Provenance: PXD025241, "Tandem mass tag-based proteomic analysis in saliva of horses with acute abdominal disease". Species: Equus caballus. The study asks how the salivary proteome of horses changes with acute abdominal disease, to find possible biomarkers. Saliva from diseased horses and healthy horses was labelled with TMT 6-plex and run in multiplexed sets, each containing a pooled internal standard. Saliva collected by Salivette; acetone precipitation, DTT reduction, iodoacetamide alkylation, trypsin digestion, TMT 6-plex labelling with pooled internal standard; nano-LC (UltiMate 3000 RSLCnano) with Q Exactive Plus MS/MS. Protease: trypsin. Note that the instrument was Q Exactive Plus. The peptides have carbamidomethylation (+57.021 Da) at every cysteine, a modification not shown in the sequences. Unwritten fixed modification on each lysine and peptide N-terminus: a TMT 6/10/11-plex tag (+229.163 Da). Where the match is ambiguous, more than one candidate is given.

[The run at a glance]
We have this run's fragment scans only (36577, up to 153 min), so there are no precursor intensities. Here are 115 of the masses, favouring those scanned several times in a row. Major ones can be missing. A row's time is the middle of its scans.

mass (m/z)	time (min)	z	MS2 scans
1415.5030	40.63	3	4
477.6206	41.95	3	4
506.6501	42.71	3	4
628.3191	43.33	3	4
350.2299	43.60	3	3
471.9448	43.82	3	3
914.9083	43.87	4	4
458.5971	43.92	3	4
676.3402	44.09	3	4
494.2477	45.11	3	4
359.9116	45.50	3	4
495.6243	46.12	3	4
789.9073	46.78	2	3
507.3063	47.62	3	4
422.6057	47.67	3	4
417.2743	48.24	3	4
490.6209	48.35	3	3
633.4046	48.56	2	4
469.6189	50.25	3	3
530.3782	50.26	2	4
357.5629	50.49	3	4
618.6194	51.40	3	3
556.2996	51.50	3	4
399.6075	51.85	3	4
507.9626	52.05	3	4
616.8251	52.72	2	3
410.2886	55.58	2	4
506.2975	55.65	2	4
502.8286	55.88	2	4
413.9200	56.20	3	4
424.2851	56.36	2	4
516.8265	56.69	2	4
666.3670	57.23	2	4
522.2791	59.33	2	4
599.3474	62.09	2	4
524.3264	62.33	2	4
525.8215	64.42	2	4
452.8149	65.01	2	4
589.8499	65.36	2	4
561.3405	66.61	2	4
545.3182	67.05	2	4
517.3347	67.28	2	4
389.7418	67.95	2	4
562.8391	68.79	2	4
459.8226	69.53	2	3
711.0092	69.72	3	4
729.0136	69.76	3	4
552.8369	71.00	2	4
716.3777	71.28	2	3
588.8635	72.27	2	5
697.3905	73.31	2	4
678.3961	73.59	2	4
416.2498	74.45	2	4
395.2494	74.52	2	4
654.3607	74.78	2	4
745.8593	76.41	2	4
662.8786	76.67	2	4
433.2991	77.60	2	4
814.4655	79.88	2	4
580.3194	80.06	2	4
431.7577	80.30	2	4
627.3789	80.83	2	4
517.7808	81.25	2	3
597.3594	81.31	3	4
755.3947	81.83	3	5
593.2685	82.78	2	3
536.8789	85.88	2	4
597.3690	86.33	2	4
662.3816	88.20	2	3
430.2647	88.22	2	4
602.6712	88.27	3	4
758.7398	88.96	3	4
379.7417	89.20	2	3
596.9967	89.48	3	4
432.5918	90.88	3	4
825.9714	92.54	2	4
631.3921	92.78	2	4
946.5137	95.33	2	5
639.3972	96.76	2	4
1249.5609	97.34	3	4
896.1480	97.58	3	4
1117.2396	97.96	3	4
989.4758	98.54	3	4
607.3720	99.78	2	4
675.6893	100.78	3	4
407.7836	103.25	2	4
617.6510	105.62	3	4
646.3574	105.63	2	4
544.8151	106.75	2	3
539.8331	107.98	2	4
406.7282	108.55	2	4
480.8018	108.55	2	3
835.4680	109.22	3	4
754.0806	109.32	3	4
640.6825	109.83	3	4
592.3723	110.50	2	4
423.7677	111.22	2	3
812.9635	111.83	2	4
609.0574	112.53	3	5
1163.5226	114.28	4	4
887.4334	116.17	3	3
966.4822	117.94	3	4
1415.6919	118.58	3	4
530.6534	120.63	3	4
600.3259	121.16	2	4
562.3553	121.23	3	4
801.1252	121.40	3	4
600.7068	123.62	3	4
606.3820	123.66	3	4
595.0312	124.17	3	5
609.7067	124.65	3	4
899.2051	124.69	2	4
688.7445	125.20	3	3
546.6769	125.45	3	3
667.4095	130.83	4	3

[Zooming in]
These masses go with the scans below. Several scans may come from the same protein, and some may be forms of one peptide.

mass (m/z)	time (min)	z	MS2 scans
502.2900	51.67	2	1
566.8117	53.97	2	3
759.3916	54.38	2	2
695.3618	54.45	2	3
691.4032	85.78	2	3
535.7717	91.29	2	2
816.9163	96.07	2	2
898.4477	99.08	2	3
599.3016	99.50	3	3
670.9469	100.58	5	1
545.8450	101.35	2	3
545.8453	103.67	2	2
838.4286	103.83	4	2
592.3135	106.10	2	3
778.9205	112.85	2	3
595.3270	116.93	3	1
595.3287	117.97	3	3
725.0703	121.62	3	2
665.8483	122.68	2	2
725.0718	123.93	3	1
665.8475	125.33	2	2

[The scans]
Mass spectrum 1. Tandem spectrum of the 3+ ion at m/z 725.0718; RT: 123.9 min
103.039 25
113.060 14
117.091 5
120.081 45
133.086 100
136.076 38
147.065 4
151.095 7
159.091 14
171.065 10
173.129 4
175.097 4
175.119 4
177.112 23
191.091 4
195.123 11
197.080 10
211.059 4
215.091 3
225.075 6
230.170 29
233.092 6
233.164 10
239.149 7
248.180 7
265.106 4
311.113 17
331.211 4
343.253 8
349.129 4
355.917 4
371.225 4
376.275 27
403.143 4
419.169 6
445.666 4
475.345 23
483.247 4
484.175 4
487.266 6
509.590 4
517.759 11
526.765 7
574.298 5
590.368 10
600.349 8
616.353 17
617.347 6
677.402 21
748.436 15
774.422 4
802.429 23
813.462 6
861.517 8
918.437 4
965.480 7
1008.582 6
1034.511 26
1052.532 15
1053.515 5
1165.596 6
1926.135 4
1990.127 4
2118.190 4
Shortlist: {"ISGEWYSIFLASDVK": "99%"}
Identified fragments: 120.081 (imm(F)), 136.076 (imm(Y)), 159.091 (imm(W)), 230.170 (tag ion), 343.253 (b1), 376.275 (y1), 475.345 (y2), 590.368 (y3), 616.353 (b4), 677.402 (y4), 748.436 (y5), 802.429 (b5), 861.517 (y6), 965.480 (b6), 1008.582 (y7), 1034.511 (b7-H2O), 1052.532 (b7), 1165.596 (b8)

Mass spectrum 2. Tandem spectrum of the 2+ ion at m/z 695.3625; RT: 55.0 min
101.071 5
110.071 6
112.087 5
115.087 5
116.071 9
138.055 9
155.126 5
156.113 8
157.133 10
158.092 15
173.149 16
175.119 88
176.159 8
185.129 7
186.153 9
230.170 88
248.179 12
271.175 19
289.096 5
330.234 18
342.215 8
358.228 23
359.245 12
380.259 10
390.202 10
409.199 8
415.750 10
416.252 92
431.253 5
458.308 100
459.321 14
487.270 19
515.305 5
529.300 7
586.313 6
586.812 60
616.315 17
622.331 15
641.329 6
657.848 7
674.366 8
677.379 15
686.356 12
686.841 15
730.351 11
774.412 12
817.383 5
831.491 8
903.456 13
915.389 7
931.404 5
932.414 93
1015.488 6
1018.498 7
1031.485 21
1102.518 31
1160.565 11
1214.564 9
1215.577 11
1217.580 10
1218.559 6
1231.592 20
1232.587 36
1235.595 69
Shortlist: {"QEENSDVAIR": "99%"}
Identified fragments: 101.071 (imm(Q)), 112.087 (imm(R-NH3)), 157.133 (internal-AI-CO), 158.092 (y1-NH3), 175.119 (y1), 185.129 (internal-AI), 230.170 (tag ion), 271.175 (y2-NH3), 330.234 (a1), 342.215 (y3-NH3), 358.228 (b1), 359.245 (y3), 458.308 (y4), 487.270 (b2), 616.315 (b3), 686.356 (precursor-H2O^2+), 686.841 (precursor-NH3^2+), 730.351 (b4), 774.412 (y7), 817.383 (b5), 903.456 (y8), 915.389 (b6-NH3), 932.414 (b6), 1031.485 (b7), 1102.518 (b8)

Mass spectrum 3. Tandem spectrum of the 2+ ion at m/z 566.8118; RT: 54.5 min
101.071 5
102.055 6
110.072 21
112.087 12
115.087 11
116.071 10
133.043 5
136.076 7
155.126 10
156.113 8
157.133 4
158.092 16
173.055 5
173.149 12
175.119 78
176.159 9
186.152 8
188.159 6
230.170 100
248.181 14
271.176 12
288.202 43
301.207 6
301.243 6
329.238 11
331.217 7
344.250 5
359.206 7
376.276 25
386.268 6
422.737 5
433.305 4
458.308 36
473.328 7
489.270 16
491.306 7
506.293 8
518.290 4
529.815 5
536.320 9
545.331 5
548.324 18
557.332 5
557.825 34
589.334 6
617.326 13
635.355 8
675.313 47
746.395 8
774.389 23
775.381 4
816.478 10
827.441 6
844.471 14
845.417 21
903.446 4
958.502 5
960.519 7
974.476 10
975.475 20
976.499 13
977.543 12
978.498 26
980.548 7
Against scan 2, the neutral mass is about 257.10 Da lighter. The peaks in common include scan 2's y1 and y4. Moved by the same mass: scan 2's b6 to 675.313 (b4 here), b7 to 774.389 (b5 here), b8 to 845.417 (b6 here).
Shortlist: {"ENSDVAIR": "95%"}
Identified fragments: 102.055 (imm(E)), 112.087 (imm(R-NH3)), 158.092 (y1-NH3), 175.119 (y1), 230.170 (tag ion), 271.176 (y2-NH3), 288.202 (y2), 331.217 (a1), 458.308 (y4), 675.313 (b4), 774.389 (b5), 845.417 (b6), 958.502 (b7)

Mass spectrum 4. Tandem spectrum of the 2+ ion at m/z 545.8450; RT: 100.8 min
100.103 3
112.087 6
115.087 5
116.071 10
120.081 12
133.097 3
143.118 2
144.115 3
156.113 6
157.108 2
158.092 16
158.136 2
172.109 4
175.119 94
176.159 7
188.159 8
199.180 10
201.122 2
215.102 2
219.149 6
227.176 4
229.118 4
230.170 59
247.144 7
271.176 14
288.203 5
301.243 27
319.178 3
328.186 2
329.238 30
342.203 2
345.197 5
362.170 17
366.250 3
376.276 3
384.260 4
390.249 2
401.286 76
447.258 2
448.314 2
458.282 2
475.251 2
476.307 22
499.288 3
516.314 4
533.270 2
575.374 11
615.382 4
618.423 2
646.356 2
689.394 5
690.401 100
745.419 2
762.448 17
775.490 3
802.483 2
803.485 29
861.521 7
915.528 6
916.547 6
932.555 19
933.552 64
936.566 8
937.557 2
Shortlist: {"VFVDLIR": "99%"}
Identified fragments: 112.087 (imm(R-NH3)), 120.081 (imm(F)), 157.108 (y1-H2O), 158.092 (y1-NH3), 175.119 (y1), 199.180 (internal-LI-CO), 201.122 (internal-DL-CO), 215.102 (internal-VD), 219.149 (internal-FV-CO), 227.176 (internal-LI), 229.118 (internal-DL), 230.170 (tag ion), 247.144 (internal-FV), 271.176 (y2-NH3), 288.203 (y2), 301.243 (a1), 328.186 (internal-VDL), 329.238 (b1), 342.203 (internal-DLI), 362.170 (internal-FVD), 384.260 (y3-NH3), 401.286 (y3), 448.314 (a2), 475.251 (internal-FVDL), 476.307 (b2), 499.288 (y4-NH3), 516.314 (y4), 575.374 (b3), 615.382 (y5), 690.401 (b4), 745.419 (y6-NH3), 762.448 (y6), 775.490 (a5), 803.485 (b5)

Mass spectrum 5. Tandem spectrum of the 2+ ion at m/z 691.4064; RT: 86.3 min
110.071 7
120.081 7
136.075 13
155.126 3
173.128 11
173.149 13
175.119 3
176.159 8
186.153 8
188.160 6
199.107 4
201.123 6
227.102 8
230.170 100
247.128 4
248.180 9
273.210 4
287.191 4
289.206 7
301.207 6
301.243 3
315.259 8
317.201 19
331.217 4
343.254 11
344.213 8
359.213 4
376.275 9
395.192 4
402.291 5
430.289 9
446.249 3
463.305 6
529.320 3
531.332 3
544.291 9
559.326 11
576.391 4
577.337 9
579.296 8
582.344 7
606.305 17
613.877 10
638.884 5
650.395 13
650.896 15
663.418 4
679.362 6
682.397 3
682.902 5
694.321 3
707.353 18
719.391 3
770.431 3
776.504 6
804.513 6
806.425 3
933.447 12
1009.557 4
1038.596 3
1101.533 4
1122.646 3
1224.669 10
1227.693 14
Shortlist: {"NFDISKIS": "99%"}
Identified fragments: 120.081 (imm(F)), 201.123 (y2-H2O), 230.170 (tag ion), 344.213 (b1), 576.391 (y3), 582.344 (b6^2+), 606.305 (b3), 638.884 (b7^2+), 663.418 (y4), 682.397 (precursor-H2O^2+), 682.902 (precursor-NH3^2+), 719.391 (b4), 776.504 (y5), 806.425 (b5), 1038.596 (y7)

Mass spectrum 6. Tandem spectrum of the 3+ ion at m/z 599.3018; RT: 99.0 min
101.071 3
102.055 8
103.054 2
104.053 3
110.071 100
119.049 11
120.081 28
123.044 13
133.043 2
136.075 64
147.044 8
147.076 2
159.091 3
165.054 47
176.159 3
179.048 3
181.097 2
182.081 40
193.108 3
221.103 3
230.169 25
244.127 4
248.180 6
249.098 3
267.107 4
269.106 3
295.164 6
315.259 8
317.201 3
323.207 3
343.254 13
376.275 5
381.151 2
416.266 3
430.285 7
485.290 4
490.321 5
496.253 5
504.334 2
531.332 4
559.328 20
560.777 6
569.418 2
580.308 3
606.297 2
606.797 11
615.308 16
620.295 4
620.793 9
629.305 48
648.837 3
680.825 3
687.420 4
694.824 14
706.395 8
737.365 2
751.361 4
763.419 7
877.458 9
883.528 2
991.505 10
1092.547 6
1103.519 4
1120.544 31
Shortlist: {"ISEFGNNEHMILY": "99%"}
Identified fragments: 102.055 (imm(E)), 104.053 (imm(M)), 110.071 (imm(H)), 120.081 (imm(F)), 136.075 (imm(Y)), 182.081 (y1), 230.169 (tag ion), 249.098 (internal-EH-H2O), 267.107 (internal-EH), 269.106 (internal-HM), 295.164 (y2), 315.259 (a1), 343.254 (b1), 381.151 (internal-NEH), 430.285 (b2), 531.332 (a3), 559.328 (b3), 620.295 (b9-H2O^2+), 620.793 (b9-NH3^2+), 629.305 (b9^2+), 694.824 (b10^2+), 706.395 (b4), 751.361 (b11^2+), 763.419 (b5), 877.458 (b6), 991.505 (b7), 1092.547 (a8), 1103.519 (b8-NH3), 1120.544 (b8)

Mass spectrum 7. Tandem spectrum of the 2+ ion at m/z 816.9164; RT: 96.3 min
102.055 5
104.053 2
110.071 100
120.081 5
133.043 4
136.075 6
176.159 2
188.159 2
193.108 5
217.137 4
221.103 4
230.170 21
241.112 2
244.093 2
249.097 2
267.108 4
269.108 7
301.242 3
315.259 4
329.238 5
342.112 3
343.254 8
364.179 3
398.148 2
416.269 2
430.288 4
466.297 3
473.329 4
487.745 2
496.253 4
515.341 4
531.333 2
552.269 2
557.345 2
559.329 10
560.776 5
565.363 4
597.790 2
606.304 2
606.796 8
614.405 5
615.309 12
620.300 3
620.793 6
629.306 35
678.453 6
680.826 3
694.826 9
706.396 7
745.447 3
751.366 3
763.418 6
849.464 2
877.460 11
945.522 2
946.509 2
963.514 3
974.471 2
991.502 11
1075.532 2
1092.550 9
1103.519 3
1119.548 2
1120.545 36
Against scan 6, the neutral mass is about 163.07 Da lighter. Shared peaks include scan 6's b4, b5, b6, b7, b8, b9^2+, b10^2+ and b11^2+.
Shortlist: {"ISEFGNNEHMIL": "99%"}
Identified fragments: 102.055 (imm(E)), 104.053 (imm(M)), 110.071 (imm(H)), 120.081 (imm(F)), 230.170 (tag ion), 241.112 (internal-HM-CO), 244.093 (internal-NE), 249.097 (internal-EH-H2O), 267.108 (internal-EH), 269.108 (internal-HM), 315.259 (a1), 343.254 (b1), 398.148 (internal-EHM), 430.288 (b2), 531.333 (a3), 559.329 (b3), 620.300 (b9-H2O^2+), 620.793 (b9-NH3^2+), 629.306 (b9^2+), 694.826 (b10^2+), 706.396 (b4), 751.366 (b11^2+), 763.418 (b5), 849.464 (a6), 877.460 (b6), 963.514 (a7), 974.471 (b7-NH3), 991.502 (b7), 1092.550 (a8), 1103.519 (b8-NH3), 1120.545 (b8)

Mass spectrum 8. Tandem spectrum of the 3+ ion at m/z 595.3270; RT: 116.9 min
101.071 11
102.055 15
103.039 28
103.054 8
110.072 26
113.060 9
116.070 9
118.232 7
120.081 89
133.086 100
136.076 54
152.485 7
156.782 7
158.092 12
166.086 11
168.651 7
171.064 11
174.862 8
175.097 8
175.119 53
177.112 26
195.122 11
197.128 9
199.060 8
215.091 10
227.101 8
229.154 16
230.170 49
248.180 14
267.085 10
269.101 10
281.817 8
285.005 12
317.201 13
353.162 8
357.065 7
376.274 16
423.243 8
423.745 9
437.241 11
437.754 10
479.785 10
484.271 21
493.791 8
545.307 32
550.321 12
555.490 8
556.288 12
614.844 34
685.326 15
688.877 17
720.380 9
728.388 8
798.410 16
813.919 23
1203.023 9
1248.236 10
Shortlist: {"DRPFQLLEFYAR": "99%"}
Identified fragments: 101.071 (imm(Q)), 102.055 (imm(E)), 120.081 (imm(F)), 136.076 (imm(Y)), 158.092 (y1-NH3), 175.119 (y1), 230.170 (tag ion), 317.201 (a1), 437.241 (b5^2+), 484.271 (b2-NH3), 493.791 (b6^2+), 550.321 (b7^2+), 556.288 (y4), 614.844 (b8^2+), 685.326 (y5), 720.380 (y11^2+), 728.388 (b4-NH3), 798.410 (y6)

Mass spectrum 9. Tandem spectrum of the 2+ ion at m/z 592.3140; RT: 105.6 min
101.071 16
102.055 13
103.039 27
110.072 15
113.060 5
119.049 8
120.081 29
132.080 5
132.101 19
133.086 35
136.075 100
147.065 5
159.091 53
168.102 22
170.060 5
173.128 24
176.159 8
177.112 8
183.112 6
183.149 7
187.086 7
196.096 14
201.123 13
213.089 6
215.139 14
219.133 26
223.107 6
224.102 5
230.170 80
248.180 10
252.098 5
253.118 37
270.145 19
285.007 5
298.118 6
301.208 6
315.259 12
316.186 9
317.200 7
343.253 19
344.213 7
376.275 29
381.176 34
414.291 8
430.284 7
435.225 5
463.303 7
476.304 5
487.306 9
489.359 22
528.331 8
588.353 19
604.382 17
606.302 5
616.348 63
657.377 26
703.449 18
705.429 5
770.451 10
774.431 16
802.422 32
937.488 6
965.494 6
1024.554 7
Compared with scan 1, this peptide measures about 989.58 Da lighter. The peaks in common include that scan's b1, b4, b5 and b6.
Shortlist: {"ISGEWYSI": "99%"}
Identified fragments: 102.055 (imm(E)), 132.101 (y1), 136.075 (imm(Y)), 159.091 (imm(W)), 201.123 (y2-H2O), 219.133 (y2), 230.170 (tag ion), 315.259 (a1), 343.253 (b1), 430.284 (b2), 487.306 (b3), 588.353 (a4), 616.348 (b4), 774.431 (a5), 802.422 (b5), 965.494 (b6)

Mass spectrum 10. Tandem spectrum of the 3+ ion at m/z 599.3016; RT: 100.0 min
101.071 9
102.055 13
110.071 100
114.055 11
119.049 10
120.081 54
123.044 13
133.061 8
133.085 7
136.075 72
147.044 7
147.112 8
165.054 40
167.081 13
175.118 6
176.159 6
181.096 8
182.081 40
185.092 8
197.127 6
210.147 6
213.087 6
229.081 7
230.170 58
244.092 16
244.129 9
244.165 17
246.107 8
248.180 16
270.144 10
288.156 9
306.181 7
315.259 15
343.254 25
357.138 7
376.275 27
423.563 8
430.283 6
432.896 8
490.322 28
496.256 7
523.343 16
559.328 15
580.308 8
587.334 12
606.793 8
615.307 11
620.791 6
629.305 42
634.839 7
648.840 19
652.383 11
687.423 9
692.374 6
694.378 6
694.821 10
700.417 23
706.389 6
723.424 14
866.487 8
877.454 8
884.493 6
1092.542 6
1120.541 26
Same precursor as scan 6. The peaks in common include that scan's b2, b3, b4, b6, b8, b9^2+, b10^2+ and y1.
Shortlist: {"ISEFGNNEHMILY": "99%"}
Identified fragments: 102.055 (imm(E)), 110.071 (imm(H)), 120.081 (imm(F)), 136.075 (imm(Y)), 182.081 (y1), 230.170 (tag ion), 244.092 (internal-NE), 315.259 (a1), 343.254 (b1), 430.283 (b2), 559.328 (b3), 620.791 (b9-NH3^2+), 629.305 (b9^2+), 694.821 (b10^2+), 706.389 (b4), 877.454 (b6), 1092.542 (a8), 1120.541 (b8)

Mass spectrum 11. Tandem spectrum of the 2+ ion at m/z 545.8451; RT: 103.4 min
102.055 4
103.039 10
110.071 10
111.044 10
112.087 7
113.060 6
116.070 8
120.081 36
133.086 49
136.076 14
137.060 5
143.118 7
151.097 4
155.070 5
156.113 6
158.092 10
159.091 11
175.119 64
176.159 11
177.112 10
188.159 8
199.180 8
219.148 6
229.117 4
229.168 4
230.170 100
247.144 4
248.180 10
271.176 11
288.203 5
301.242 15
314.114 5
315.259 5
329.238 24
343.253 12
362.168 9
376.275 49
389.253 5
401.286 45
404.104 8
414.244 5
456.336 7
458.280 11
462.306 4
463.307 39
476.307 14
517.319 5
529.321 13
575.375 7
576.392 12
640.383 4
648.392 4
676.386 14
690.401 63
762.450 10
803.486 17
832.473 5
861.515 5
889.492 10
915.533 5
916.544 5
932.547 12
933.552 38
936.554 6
The same precursor as scan 4, but 3 min later. Shared peaks include scan 4's b2, b3, b4, b5, y1, y2, y3 and y6.
Shortlist: {"VFVDLIR": "99%"}
Identified fragments: 112.087 (imm(R-NH3)), 120.081 (imm(F)), 158.092 (y1-NH3), 175.119 (y1), 230.170 (tag ion), 271.176 (y2-NH3), 288.203 (y2), 301.242 (a1), 329.238 (b1), 362.168 (internal-FVD), 401.286 (y3), 476.307 (b2), 575.375 (b3), 690.401 (b4), 762.450 (y6), 803.486 (b5)

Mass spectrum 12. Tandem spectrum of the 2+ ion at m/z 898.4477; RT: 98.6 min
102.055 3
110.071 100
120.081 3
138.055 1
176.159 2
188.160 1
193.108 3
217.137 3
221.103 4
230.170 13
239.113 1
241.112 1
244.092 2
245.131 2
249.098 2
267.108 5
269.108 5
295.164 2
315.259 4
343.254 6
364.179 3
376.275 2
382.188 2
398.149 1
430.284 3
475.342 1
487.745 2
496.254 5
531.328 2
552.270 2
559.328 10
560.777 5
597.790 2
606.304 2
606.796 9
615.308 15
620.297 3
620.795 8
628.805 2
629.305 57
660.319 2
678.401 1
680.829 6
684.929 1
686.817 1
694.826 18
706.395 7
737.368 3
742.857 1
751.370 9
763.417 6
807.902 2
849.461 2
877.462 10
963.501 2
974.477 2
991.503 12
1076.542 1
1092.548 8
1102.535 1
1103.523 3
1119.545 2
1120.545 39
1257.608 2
The same neutral mass as scan 10, at another charge. Shared peaks include that scan's b1, b2, b3, b4, b6, b8, b9^2+ and b10^2+.
Shortlist: {"ISEFGNNEHMILY": "99%"}
Identified fragments: 102.055 (imm(E)), 110.071 (imm(H)), 120.081 (imm(F)), 217.137 (internal-MI-CO), 230.170 (tag ion), 239.113 (internal-EH-CO), 241.112 (internal-HM-CO), 244.092 (internal-NE), 245.131 (internal-MI), 249.098 (internal-EH-H2O), 267.108 (internal-EH), 269.108 (internal-HM), 295.164 (y2), 315.259 (a1), 343.254 (b1), 382.188 (internal-HMI), 398.149 (internal-EHM), 430.284 (b2), 531.328 (a3), 559.328 (b3), 620.297 (b9-H2O^2+), 620.795 (b9-NH3^2+), 629.305 (b9^2+), 678.401 (a4), 694.826 (b10^2+), 706.395 (b4), 742.857 (b11-NH3^2+), 751.370 (b11^2+), 763.417 (b5), 807.902 (b12^2+), 849.461 (a6), 877.462 (b6), 974.477 (b7-NH3), 991.503 (b7), 1092.548 (a8), 1102.535 (b8-H2O), 1103.523 (b8-NH3), 1120.545 (b8), 1257.608 (b9)

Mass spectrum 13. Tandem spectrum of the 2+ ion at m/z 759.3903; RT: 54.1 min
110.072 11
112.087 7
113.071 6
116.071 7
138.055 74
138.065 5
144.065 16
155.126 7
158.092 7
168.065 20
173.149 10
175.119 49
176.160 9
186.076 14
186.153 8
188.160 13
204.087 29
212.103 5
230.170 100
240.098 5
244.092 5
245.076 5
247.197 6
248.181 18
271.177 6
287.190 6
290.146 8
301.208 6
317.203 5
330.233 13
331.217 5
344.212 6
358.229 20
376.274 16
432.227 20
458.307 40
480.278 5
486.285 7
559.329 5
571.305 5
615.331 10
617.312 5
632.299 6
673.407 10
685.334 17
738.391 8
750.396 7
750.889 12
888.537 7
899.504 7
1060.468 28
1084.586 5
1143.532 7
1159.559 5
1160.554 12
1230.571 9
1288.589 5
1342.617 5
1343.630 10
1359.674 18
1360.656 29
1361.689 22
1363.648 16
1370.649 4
Relative to scan 2, the neutral mass is about 128.06 Da heavier. Recurring here: scan 2's b1, y1 and y4. Shifted by that mass: scan 2's b2 to 615.331 (b3 here), b6 to 1060.468 (b7 here), b7 to 1159.559 (b8 here), b8 to 1230.571 (b9 here).
Shortlist: {"QQEENSDVAIR": "99%"}
Identified fragments: 112.087 (imm(R-NH3)), 158.092 (y1-NH3), 175.119 (y1), 230.170 (tag ion), 271.177 (y2-NH3), 330.233 (a1), 358.229 (b1), 458.307 (y4), 486.285 (b2), 615.331 (b3), 750.396 (precursor-H2O^2+), 750.889 (precursor-NH3^2+), 1060.468 (b7), 1143.532 (y10-NH3), 1159.559 (b8), 1160.554 (y10), 1230.571 (b9)

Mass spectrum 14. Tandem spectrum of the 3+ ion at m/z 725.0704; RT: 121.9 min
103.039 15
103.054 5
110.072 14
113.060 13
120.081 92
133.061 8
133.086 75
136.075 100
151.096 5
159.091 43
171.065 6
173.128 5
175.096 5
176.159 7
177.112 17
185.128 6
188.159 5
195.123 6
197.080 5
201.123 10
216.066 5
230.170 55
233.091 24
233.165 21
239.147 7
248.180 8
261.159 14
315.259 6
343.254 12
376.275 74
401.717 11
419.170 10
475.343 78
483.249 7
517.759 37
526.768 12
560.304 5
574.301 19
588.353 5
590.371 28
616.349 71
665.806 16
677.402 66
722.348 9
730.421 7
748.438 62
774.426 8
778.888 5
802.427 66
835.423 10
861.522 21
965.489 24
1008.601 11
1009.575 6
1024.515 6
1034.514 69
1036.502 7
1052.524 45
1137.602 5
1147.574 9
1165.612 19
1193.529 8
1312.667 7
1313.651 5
The same precursor as scan 1, but 2 min earlier. Recurring here: scan 1's b7, b8, y1, y2, y3, y4, y5 and y6.
Shortlist: {"ISGEWYSIFLASDVK": "99%"}
Identified fragments: 120.081 (imm(F)), 136.075 (imm(Y)), 159.091 (imm(W)), 173.128 (internal-SI-CO), 185.128 (internal-LA), 201.123 (internal-SI), 230.170 (tag ion), 233.165 (internal-IF-CO), 261.159 (internal-IF), 315.259 (a1), 343.254 (b1), 376.275 (y1), 475.343 (y2), 588.353 (a4), 590.371 (y3), 616.349 (b4), 677.402 (y4), 730.421 (y5-H2O), 748.438 (y5), 802.427 (b5), 861.522 (y6), 965.489 (b6), 1034.514 (b7-H2O), 1052.524 (b7), 1165.612 (b8), 1312.667 (b9)

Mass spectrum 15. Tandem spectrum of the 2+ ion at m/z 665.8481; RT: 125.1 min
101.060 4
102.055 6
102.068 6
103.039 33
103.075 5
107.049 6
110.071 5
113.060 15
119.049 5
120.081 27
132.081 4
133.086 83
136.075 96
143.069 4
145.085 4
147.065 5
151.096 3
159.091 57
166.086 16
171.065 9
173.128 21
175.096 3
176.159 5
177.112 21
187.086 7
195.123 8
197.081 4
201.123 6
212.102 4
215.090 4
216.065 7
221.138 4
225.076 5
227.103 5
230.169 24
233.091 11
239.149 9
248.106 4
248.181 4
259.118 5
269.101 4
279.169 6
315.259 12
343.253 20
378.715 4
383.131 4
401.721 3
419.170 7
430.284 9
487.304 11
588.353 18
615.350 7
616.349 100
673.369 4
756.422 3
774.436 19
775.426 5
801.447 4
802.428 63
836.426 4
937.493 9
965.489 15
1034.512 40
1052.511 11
Relative to scan 9, the neutral mass is about 147.07 Da heavier. The peaks in common include that scan's b1, b2, b3, b4, b5 and b6. Moved by the same mass: that scan's y1 to 279.169 (y2 here).
Shortlist: {"ISGEWYSIF": "99%"}
Identified fragments: 102.055 (imm(E)), 120.081 (imm(F)), 136.075 (imm(Y)), 159.091 (imm(W)), 166.086 (y1), 173.128 (internal-SI-CO), 201.123 (internal-SI), 230.169 (tag ion), 279.169 (y2), 315.259 (a1), 343.253 (b1), 430.284 (b2), 487.304 (b3), 588.353 (a4), 616.349 (b4), 774.436 (a5), 802.428 (b5), 937.493 (a6), 965.489 (b6), 1034.512 (b7-H2O), 1052.511 (b7)

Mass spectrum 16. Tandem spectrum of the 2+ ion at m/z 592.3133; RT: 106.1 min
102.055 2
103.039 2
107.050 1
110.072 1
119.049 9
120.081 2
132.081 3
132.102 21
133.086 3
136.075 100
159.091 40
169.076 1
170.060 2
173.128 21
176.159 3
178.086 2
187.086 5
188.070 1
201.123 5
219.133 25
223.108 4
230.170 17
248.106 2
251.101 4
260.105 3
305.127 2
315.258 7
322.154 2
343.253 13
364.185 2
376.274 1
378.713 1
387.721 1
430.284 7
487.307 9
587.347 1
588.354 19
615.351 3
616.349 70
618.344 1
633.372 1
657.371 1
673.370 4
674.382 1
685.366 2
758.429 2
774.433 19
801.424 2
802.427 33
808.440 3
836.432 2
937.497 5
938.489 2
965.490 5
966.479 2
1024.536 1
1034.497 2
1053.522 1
The same precursor as scan 9. The peaks in common include that scan's b1, b2, b3, b4, b5, b6, y1 and y2.
Shortlist: {"ISGEWYSI": "99%"}
Identified fragments: 102.055 (imm(E)), 132.102 (y1), 136.075 (imm(Y)), 159.091 (imm(W)), 201.123 (y2-H2O), 219.133 (y2), 223.108 (internal-YS-CO), 230.170 (tag ion), 251.101 (internal-YS), 315.258 (a1), 343.253 (b1), 364.185 (y3-H2O), 430.284 (b2), 487.307 (b3), 588.354 (a4), 616.349 (b4), 774.433 (a5), 802.427 (b5), 937.497 (a6), 965.490 (b6)

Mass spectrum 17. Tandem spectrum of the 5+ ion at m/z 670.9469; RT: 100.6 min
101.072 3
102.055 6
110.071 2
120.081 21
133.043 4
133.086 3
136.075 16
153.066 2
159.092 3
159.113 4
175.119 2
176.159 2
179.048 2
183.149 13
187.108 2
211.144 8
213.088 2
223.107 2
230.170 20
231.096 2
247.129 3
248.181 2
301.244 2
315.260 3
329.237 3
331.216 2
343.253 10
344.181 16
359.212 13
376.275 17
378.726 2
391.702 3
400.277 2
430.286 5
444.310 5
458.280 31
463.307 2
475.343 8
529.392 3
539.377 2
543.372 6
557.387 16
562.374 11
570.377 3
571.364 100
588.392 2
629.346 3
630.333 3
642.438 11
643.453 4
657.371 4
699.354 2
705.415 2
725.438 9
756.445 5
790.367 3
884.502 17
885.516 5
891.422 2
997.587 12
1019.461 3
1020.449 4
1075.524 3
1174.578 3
Shortlist: {"VN(deam)GECTEFSVVADKTEEDGVYSVK": "75%", "VNGECTEFSVVADKTEEDGVYSVK isolated at M+1": "10%"}
The 1 Da shift has two readings: isotope or deamidation.
Identified fragments, taking the likeliest candidate: 102.055 (imm(E)), 120.081 (imm(F)), 133.043 (imm(C(cam))), 136.075 (imm(Y)), 230.170 (tag ion), 301.244 (a1), 329.237 (b1), 376.275 (y1), 475.343 (y2), 562.374 (y3), 630.333 (b4), 725.438 (y4), 790.367 (b5), 1020.449 (b7)

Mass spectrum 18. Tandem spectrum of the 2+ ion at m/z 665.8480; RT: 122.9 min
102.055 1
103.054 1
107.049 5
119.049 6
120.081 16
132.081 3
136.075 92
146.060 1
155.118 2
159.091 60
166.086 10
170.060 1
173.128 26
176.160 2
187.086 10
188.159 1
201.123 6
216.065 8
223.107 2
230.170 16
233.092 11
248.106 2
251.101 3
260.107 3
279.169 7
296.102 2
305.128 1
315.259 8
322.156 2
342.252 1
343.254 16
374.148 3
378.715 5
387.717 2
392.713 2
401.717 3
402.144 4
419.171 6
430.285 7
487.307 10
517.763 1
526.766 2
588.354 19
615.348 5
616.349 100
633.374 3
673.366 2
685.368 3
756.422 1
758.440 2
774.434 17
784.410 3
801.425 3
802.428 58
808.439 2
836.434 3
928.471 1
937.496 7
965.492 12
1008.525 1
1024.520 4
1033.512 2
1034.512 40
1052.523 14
Same precursor as scan 15, but 2 min earlier. Shared peaks include scan 15's b2, b3, b4, b5, b6, b7, y1 and y2.
Shortlist: {"ISGEWYSIF": "99%"}
Identified fragments: 102.055 (imm(E)), 120.081 (imm(F)), 136.075 (imm(Y)), 159.091 (imm(W)), 166.086 (y1), 173.128 (internal-SI-CO), 201.123 (internal-SI), 223.107 (internal-YS-CO), 230.170 (tag ion), 233.092 (internal-YS-H2O), 251.101 (internal-YS), 279.169 (y2), 315.259 (a1), 343.254 (b1), 430.285 (b2), 487.307 (b3), 588.354 (a4), 616.349 (b4), 774.434 (a5), 784.410 (b5-H2O), 802.428 (b5), 937.496 (a6), 965.492 (b6), 1034.512 (b7-H2O), 1052.523 (b7)

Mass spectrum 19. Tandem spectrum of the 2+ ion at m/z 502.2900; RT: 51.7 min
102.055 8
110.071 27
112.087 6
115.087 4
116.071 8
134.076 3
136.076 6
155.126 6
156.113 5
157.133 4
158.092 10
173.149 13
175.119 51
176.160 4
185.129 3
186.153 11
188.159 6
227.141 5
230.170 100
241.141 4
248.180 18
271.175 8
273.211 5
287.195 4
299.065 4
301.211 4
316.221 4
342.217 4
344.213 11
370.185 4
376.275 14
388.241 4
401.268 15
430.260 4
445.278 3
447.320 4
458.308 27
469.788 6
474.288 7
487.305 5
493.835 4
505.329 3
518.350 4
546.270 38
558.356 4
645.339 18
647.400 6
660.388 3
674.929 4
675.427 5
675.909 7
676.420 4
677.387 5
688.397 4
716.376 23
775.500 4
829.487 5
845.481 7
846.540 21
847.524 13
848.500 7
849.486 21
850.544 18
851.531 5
Compared with scan 3, this peptide measures about 129.04 Da lighter. The peaks in common include that scan's y1 and y4. Shifted by that mass: that scan's b4 to 546.270 (b3 here), b5 to 645.339 (b4 here), b6 to 716.376 (b5 here).
Shortlist: {"NSDVAIR": "95%"}
Identified fragments: 112.087 (imm(R-NH3)), 158.092 (y1-NH3), 175.119 (y1), 230.170 (tag ion), 271.175 (y2-NH3), 316.221 (a1), 342.217 (y3-NH3), 344.213 (b1), 458.308 (y4), 546.270 (b3), 645.339 (b4), 716.376 (b5)

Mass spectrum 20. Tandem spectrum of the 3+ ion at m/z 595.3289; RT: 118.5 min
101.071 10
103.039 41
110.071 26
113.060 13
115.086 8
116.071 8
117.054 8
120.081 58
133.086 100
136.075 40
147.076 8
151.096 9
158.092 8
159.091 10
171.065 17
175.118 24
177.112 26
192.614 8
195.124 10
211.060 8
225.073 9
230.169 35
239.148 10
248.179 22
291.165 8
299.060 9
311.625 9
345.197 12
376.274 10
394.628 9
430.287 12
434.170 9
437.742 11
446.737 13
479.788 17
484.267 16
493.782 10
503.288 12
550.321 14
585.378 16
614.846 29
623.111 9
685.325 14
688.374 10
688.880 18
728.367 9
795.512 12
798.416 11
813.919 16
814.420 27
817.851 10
The same precursor as scan 8, but 2 min later. Shared peaks include that scan's b6^2+, b7^2+, b8^2+, y1, y5 and y6.
Shortlist: {"DRPFQLLEFYAR": "99%"}
Identified fragments: 101.071 (imm(Q)), 120.081 (imm(F)), 136.075 (imm(Y)), 158.092 (y1-NH3), 175.118 (y1), 230.169 (tag ion), 291.165 (b3-NH3^2+), 345.197 (b1), 484.267 (b2-NH3), 493.782 (b6^2+), 503.288 (internal-LLEF), 550.321 (b7^2+), 614.846 (b8^2+), 685.325 (y5), 688.374 (b9^2+), 798.416 (y6)

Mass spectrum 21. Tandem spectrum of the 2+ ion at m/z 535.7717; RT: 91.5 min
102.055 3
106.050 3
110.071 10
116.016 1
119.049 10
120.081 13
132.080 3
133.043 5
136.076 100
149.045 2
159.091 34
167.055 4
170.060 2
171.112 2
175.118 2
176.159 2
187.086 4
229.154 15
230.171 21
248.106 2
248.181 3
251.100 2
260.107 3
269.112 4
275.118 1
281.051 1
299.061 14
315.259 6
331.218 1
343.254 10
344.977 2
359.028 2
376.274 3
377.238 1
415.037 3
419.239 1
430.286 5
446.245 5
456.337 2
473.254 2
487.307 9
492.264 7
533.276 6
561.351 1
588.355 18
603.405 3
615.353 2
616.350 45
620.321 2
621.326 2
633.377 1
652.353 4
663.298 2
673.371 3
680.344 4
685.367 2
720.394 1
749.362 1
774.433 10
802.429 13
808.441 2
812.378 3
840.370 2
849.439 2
Against scan 16, the neutral mass is about 113.08 Da lighter. Shared peaks include that scan's b1, b2, b3, b4 and b5. Moved by the same mass: scan 16's y2 to 106.050 (y1 here).
Shortlist: {"ISGEWYS": "98%"}
Identified fragments: 102.055 (imm(E)), 106.050 (y1), 136.076 (imm(Y)), 159.091 (imm(W)), 230.171 (tag ion), 251.100 (y2-H2O), 269.112 (y2), 315.259 (a1), 343.254 (b1), 430.286 (b2), 487.307 (b3), 588.355 (a4), 616.350 (b4), 774.433 (a5), 802.429 (b5)

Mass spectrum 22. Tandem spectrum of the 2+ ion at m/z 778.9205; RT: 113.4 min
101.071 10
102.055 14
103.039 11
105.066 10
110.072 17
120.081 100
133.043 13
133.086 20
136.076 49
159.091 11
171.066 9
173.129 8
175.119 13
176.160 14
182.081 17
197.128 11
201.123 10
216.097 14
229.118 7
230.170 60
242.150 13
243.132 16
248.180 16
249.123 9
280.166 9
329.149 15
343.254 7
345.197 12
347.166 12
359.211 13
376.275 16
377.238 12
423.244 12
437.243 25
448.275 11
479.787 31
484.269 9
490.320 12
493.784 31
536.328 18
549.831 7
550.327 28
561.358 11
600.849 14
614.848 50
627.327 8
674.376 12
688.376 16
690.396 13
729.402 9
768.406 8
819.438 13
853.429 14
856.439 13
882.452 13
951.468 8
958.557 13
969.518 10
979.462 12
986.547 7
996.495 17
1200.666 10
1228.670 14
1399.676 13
Compared with scan 8, this peptide measures about 227.13 Da lighter. The peaks in common include scan 8's b5^2+, b6^2+, b7^2+ and b8^2+. Moved by the same mass: scan 8's y4 to 329.149 (y2 here).
Shortlist: {"DRPFQLLEFY": "99%"}
Identified fragments: 101.071 (imm(Q)), 102.055 (imm(E)), 120.081 (imm(F)), 136.076 (imm(Y)), 182.081 (y1), 230.170 (tag ion), 329.149 (y2), 345.197 (b1), 437.243 (b5^2+), 484.269 (b2-NH3), 493.784 (b6^2+), 550.327 (b7^2+), 614.848 (b8^2+), 688.376 (b9^2+), 856.439 (b5-NH3), 986.547 (b6), 1228.670 (b8)

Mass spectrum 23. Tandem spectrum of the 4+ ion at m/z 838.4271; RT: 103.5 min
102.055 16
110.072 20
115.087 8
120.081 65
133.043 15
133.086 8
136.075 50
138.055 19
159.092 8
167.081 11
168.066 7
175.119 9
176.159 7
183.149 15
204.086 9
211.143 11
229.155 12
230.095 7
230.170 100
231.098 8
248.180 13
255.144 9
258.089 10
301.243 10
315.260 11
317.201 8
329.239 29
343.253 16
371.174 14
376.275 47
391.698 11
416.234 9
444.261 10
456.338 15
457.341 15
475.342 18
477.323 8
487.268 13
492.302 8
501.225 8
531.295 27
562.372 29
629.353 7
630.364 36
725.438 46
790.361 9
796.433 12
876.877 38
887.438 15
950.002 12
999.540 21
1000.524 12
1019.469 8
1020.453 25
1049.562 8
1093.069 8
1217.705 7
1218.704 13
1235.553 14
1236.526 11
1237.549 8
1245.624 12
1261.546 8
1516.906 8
Shortlist: {"VN(deam)GECTEFSVVADKTEEDGVYSVK": "90%"}
Identified fragments: 102.055 (imm(E)), 120.081 (imm(F)), 133.043 (imm(C(cam))), 136.075 (imm(Y)), 230.170 (tag ion), 301.243 (a1), 329.239 (b1), 376.275 (y1), 444.261 (b2), 475.342 (y2), 562.372 (y3), 725.438 (y4), 790.361 (b5), 950.002 (y13^2+), 999.540 (y14^2+), 1020.453 (b7), 1236.526 (b9-H2O)

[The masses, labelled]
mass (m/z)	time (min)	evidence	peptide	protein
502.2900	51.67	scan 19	NSDVAIR	Major allergen Equ c 1 (Q95182)
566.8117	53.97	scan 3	ENSDVAIR	Major allergen Equ c 1 (Q95182)
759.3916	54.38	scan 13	QQEENSDVAIR	Major allergen Equ c 1 (Q95182)
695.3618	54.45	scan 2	QEENSDVAIR	Major allergen Equ c 1 (Q95182)
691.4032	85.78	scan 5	NFDISKIS	Major allergen Equ c 1 (Q95182)
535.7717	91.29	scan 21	ISGEWYS	Major allergen Equ c 1 (Q95182)
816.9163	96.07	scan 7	ISEFGNNEHMIL	a variant or close relative of Major allergen Equ c 1 (Q95182)
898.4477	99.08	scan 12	ISEFGNNEHMILY	a variant or close relative of Major allergen Equ c 1 (Q95182)
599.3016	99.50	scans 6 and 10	ISEFGNNEHMILY	a variant or close relative of Major allergen Equ c 1 (Q95182)
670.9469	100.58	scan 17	VN(deam)GECTEFSVVADKTEEDGVYSVK (uncertain)	a variant or close relative of Major allergen Equ c 1 (Q95182)
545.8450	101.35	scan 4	VFVDLIR	a variant or close relative of Major allergen Equ c 1 (Q95182)
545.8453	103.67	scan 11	VFVDLIR	a variant or close relative of Major allergen Equ c 1 (Q95182)
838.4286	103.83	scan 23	VN(deam)GECTEFSVVADKTEEDGVYSVK	a variant or close relative of Major allergen Equ c 1 (Q95182)
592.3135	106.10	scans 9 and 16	ISGEWYSI	Major allergen Equ c 1 (Q95182)
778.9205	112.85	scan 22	DRPFQLLEFY	a variant or close relative of Major allergen Equ c 1 (Q95182)
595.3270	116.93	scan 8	DRPFQLLEFYAR	a variant or close relative of Major allergen Equ c 1 (Q95182)
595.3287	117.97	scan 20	DRPFQLLEFYAR	a variant or close relative of Major allergen Equ c 1 (Q95182)
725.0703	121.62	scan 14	ISGEWYSIFLASDVK	Major allergen Equ c 1 (Q95182)
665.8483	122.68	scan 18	ISGEWYSIF	Major allergen Equ c 1 (Q95182)
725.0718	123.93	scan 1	ISGEWYSIFLASDVK	Major allergen Equ c 1 (Q95182)
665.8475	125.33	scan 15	ISGEWYSIF	Major allergen Equ c 1 (Q95182)

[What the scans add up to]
- Scans 1, 2, 3, 4, 5, 6, 7, 8, 9, 10, 11, 12, 13, 14, 15, 16, 17, 18, 19, 20, 21, 22 and 23: 15 peptides of Major allergen Equ c 1 (Q95182) or of its close relatives.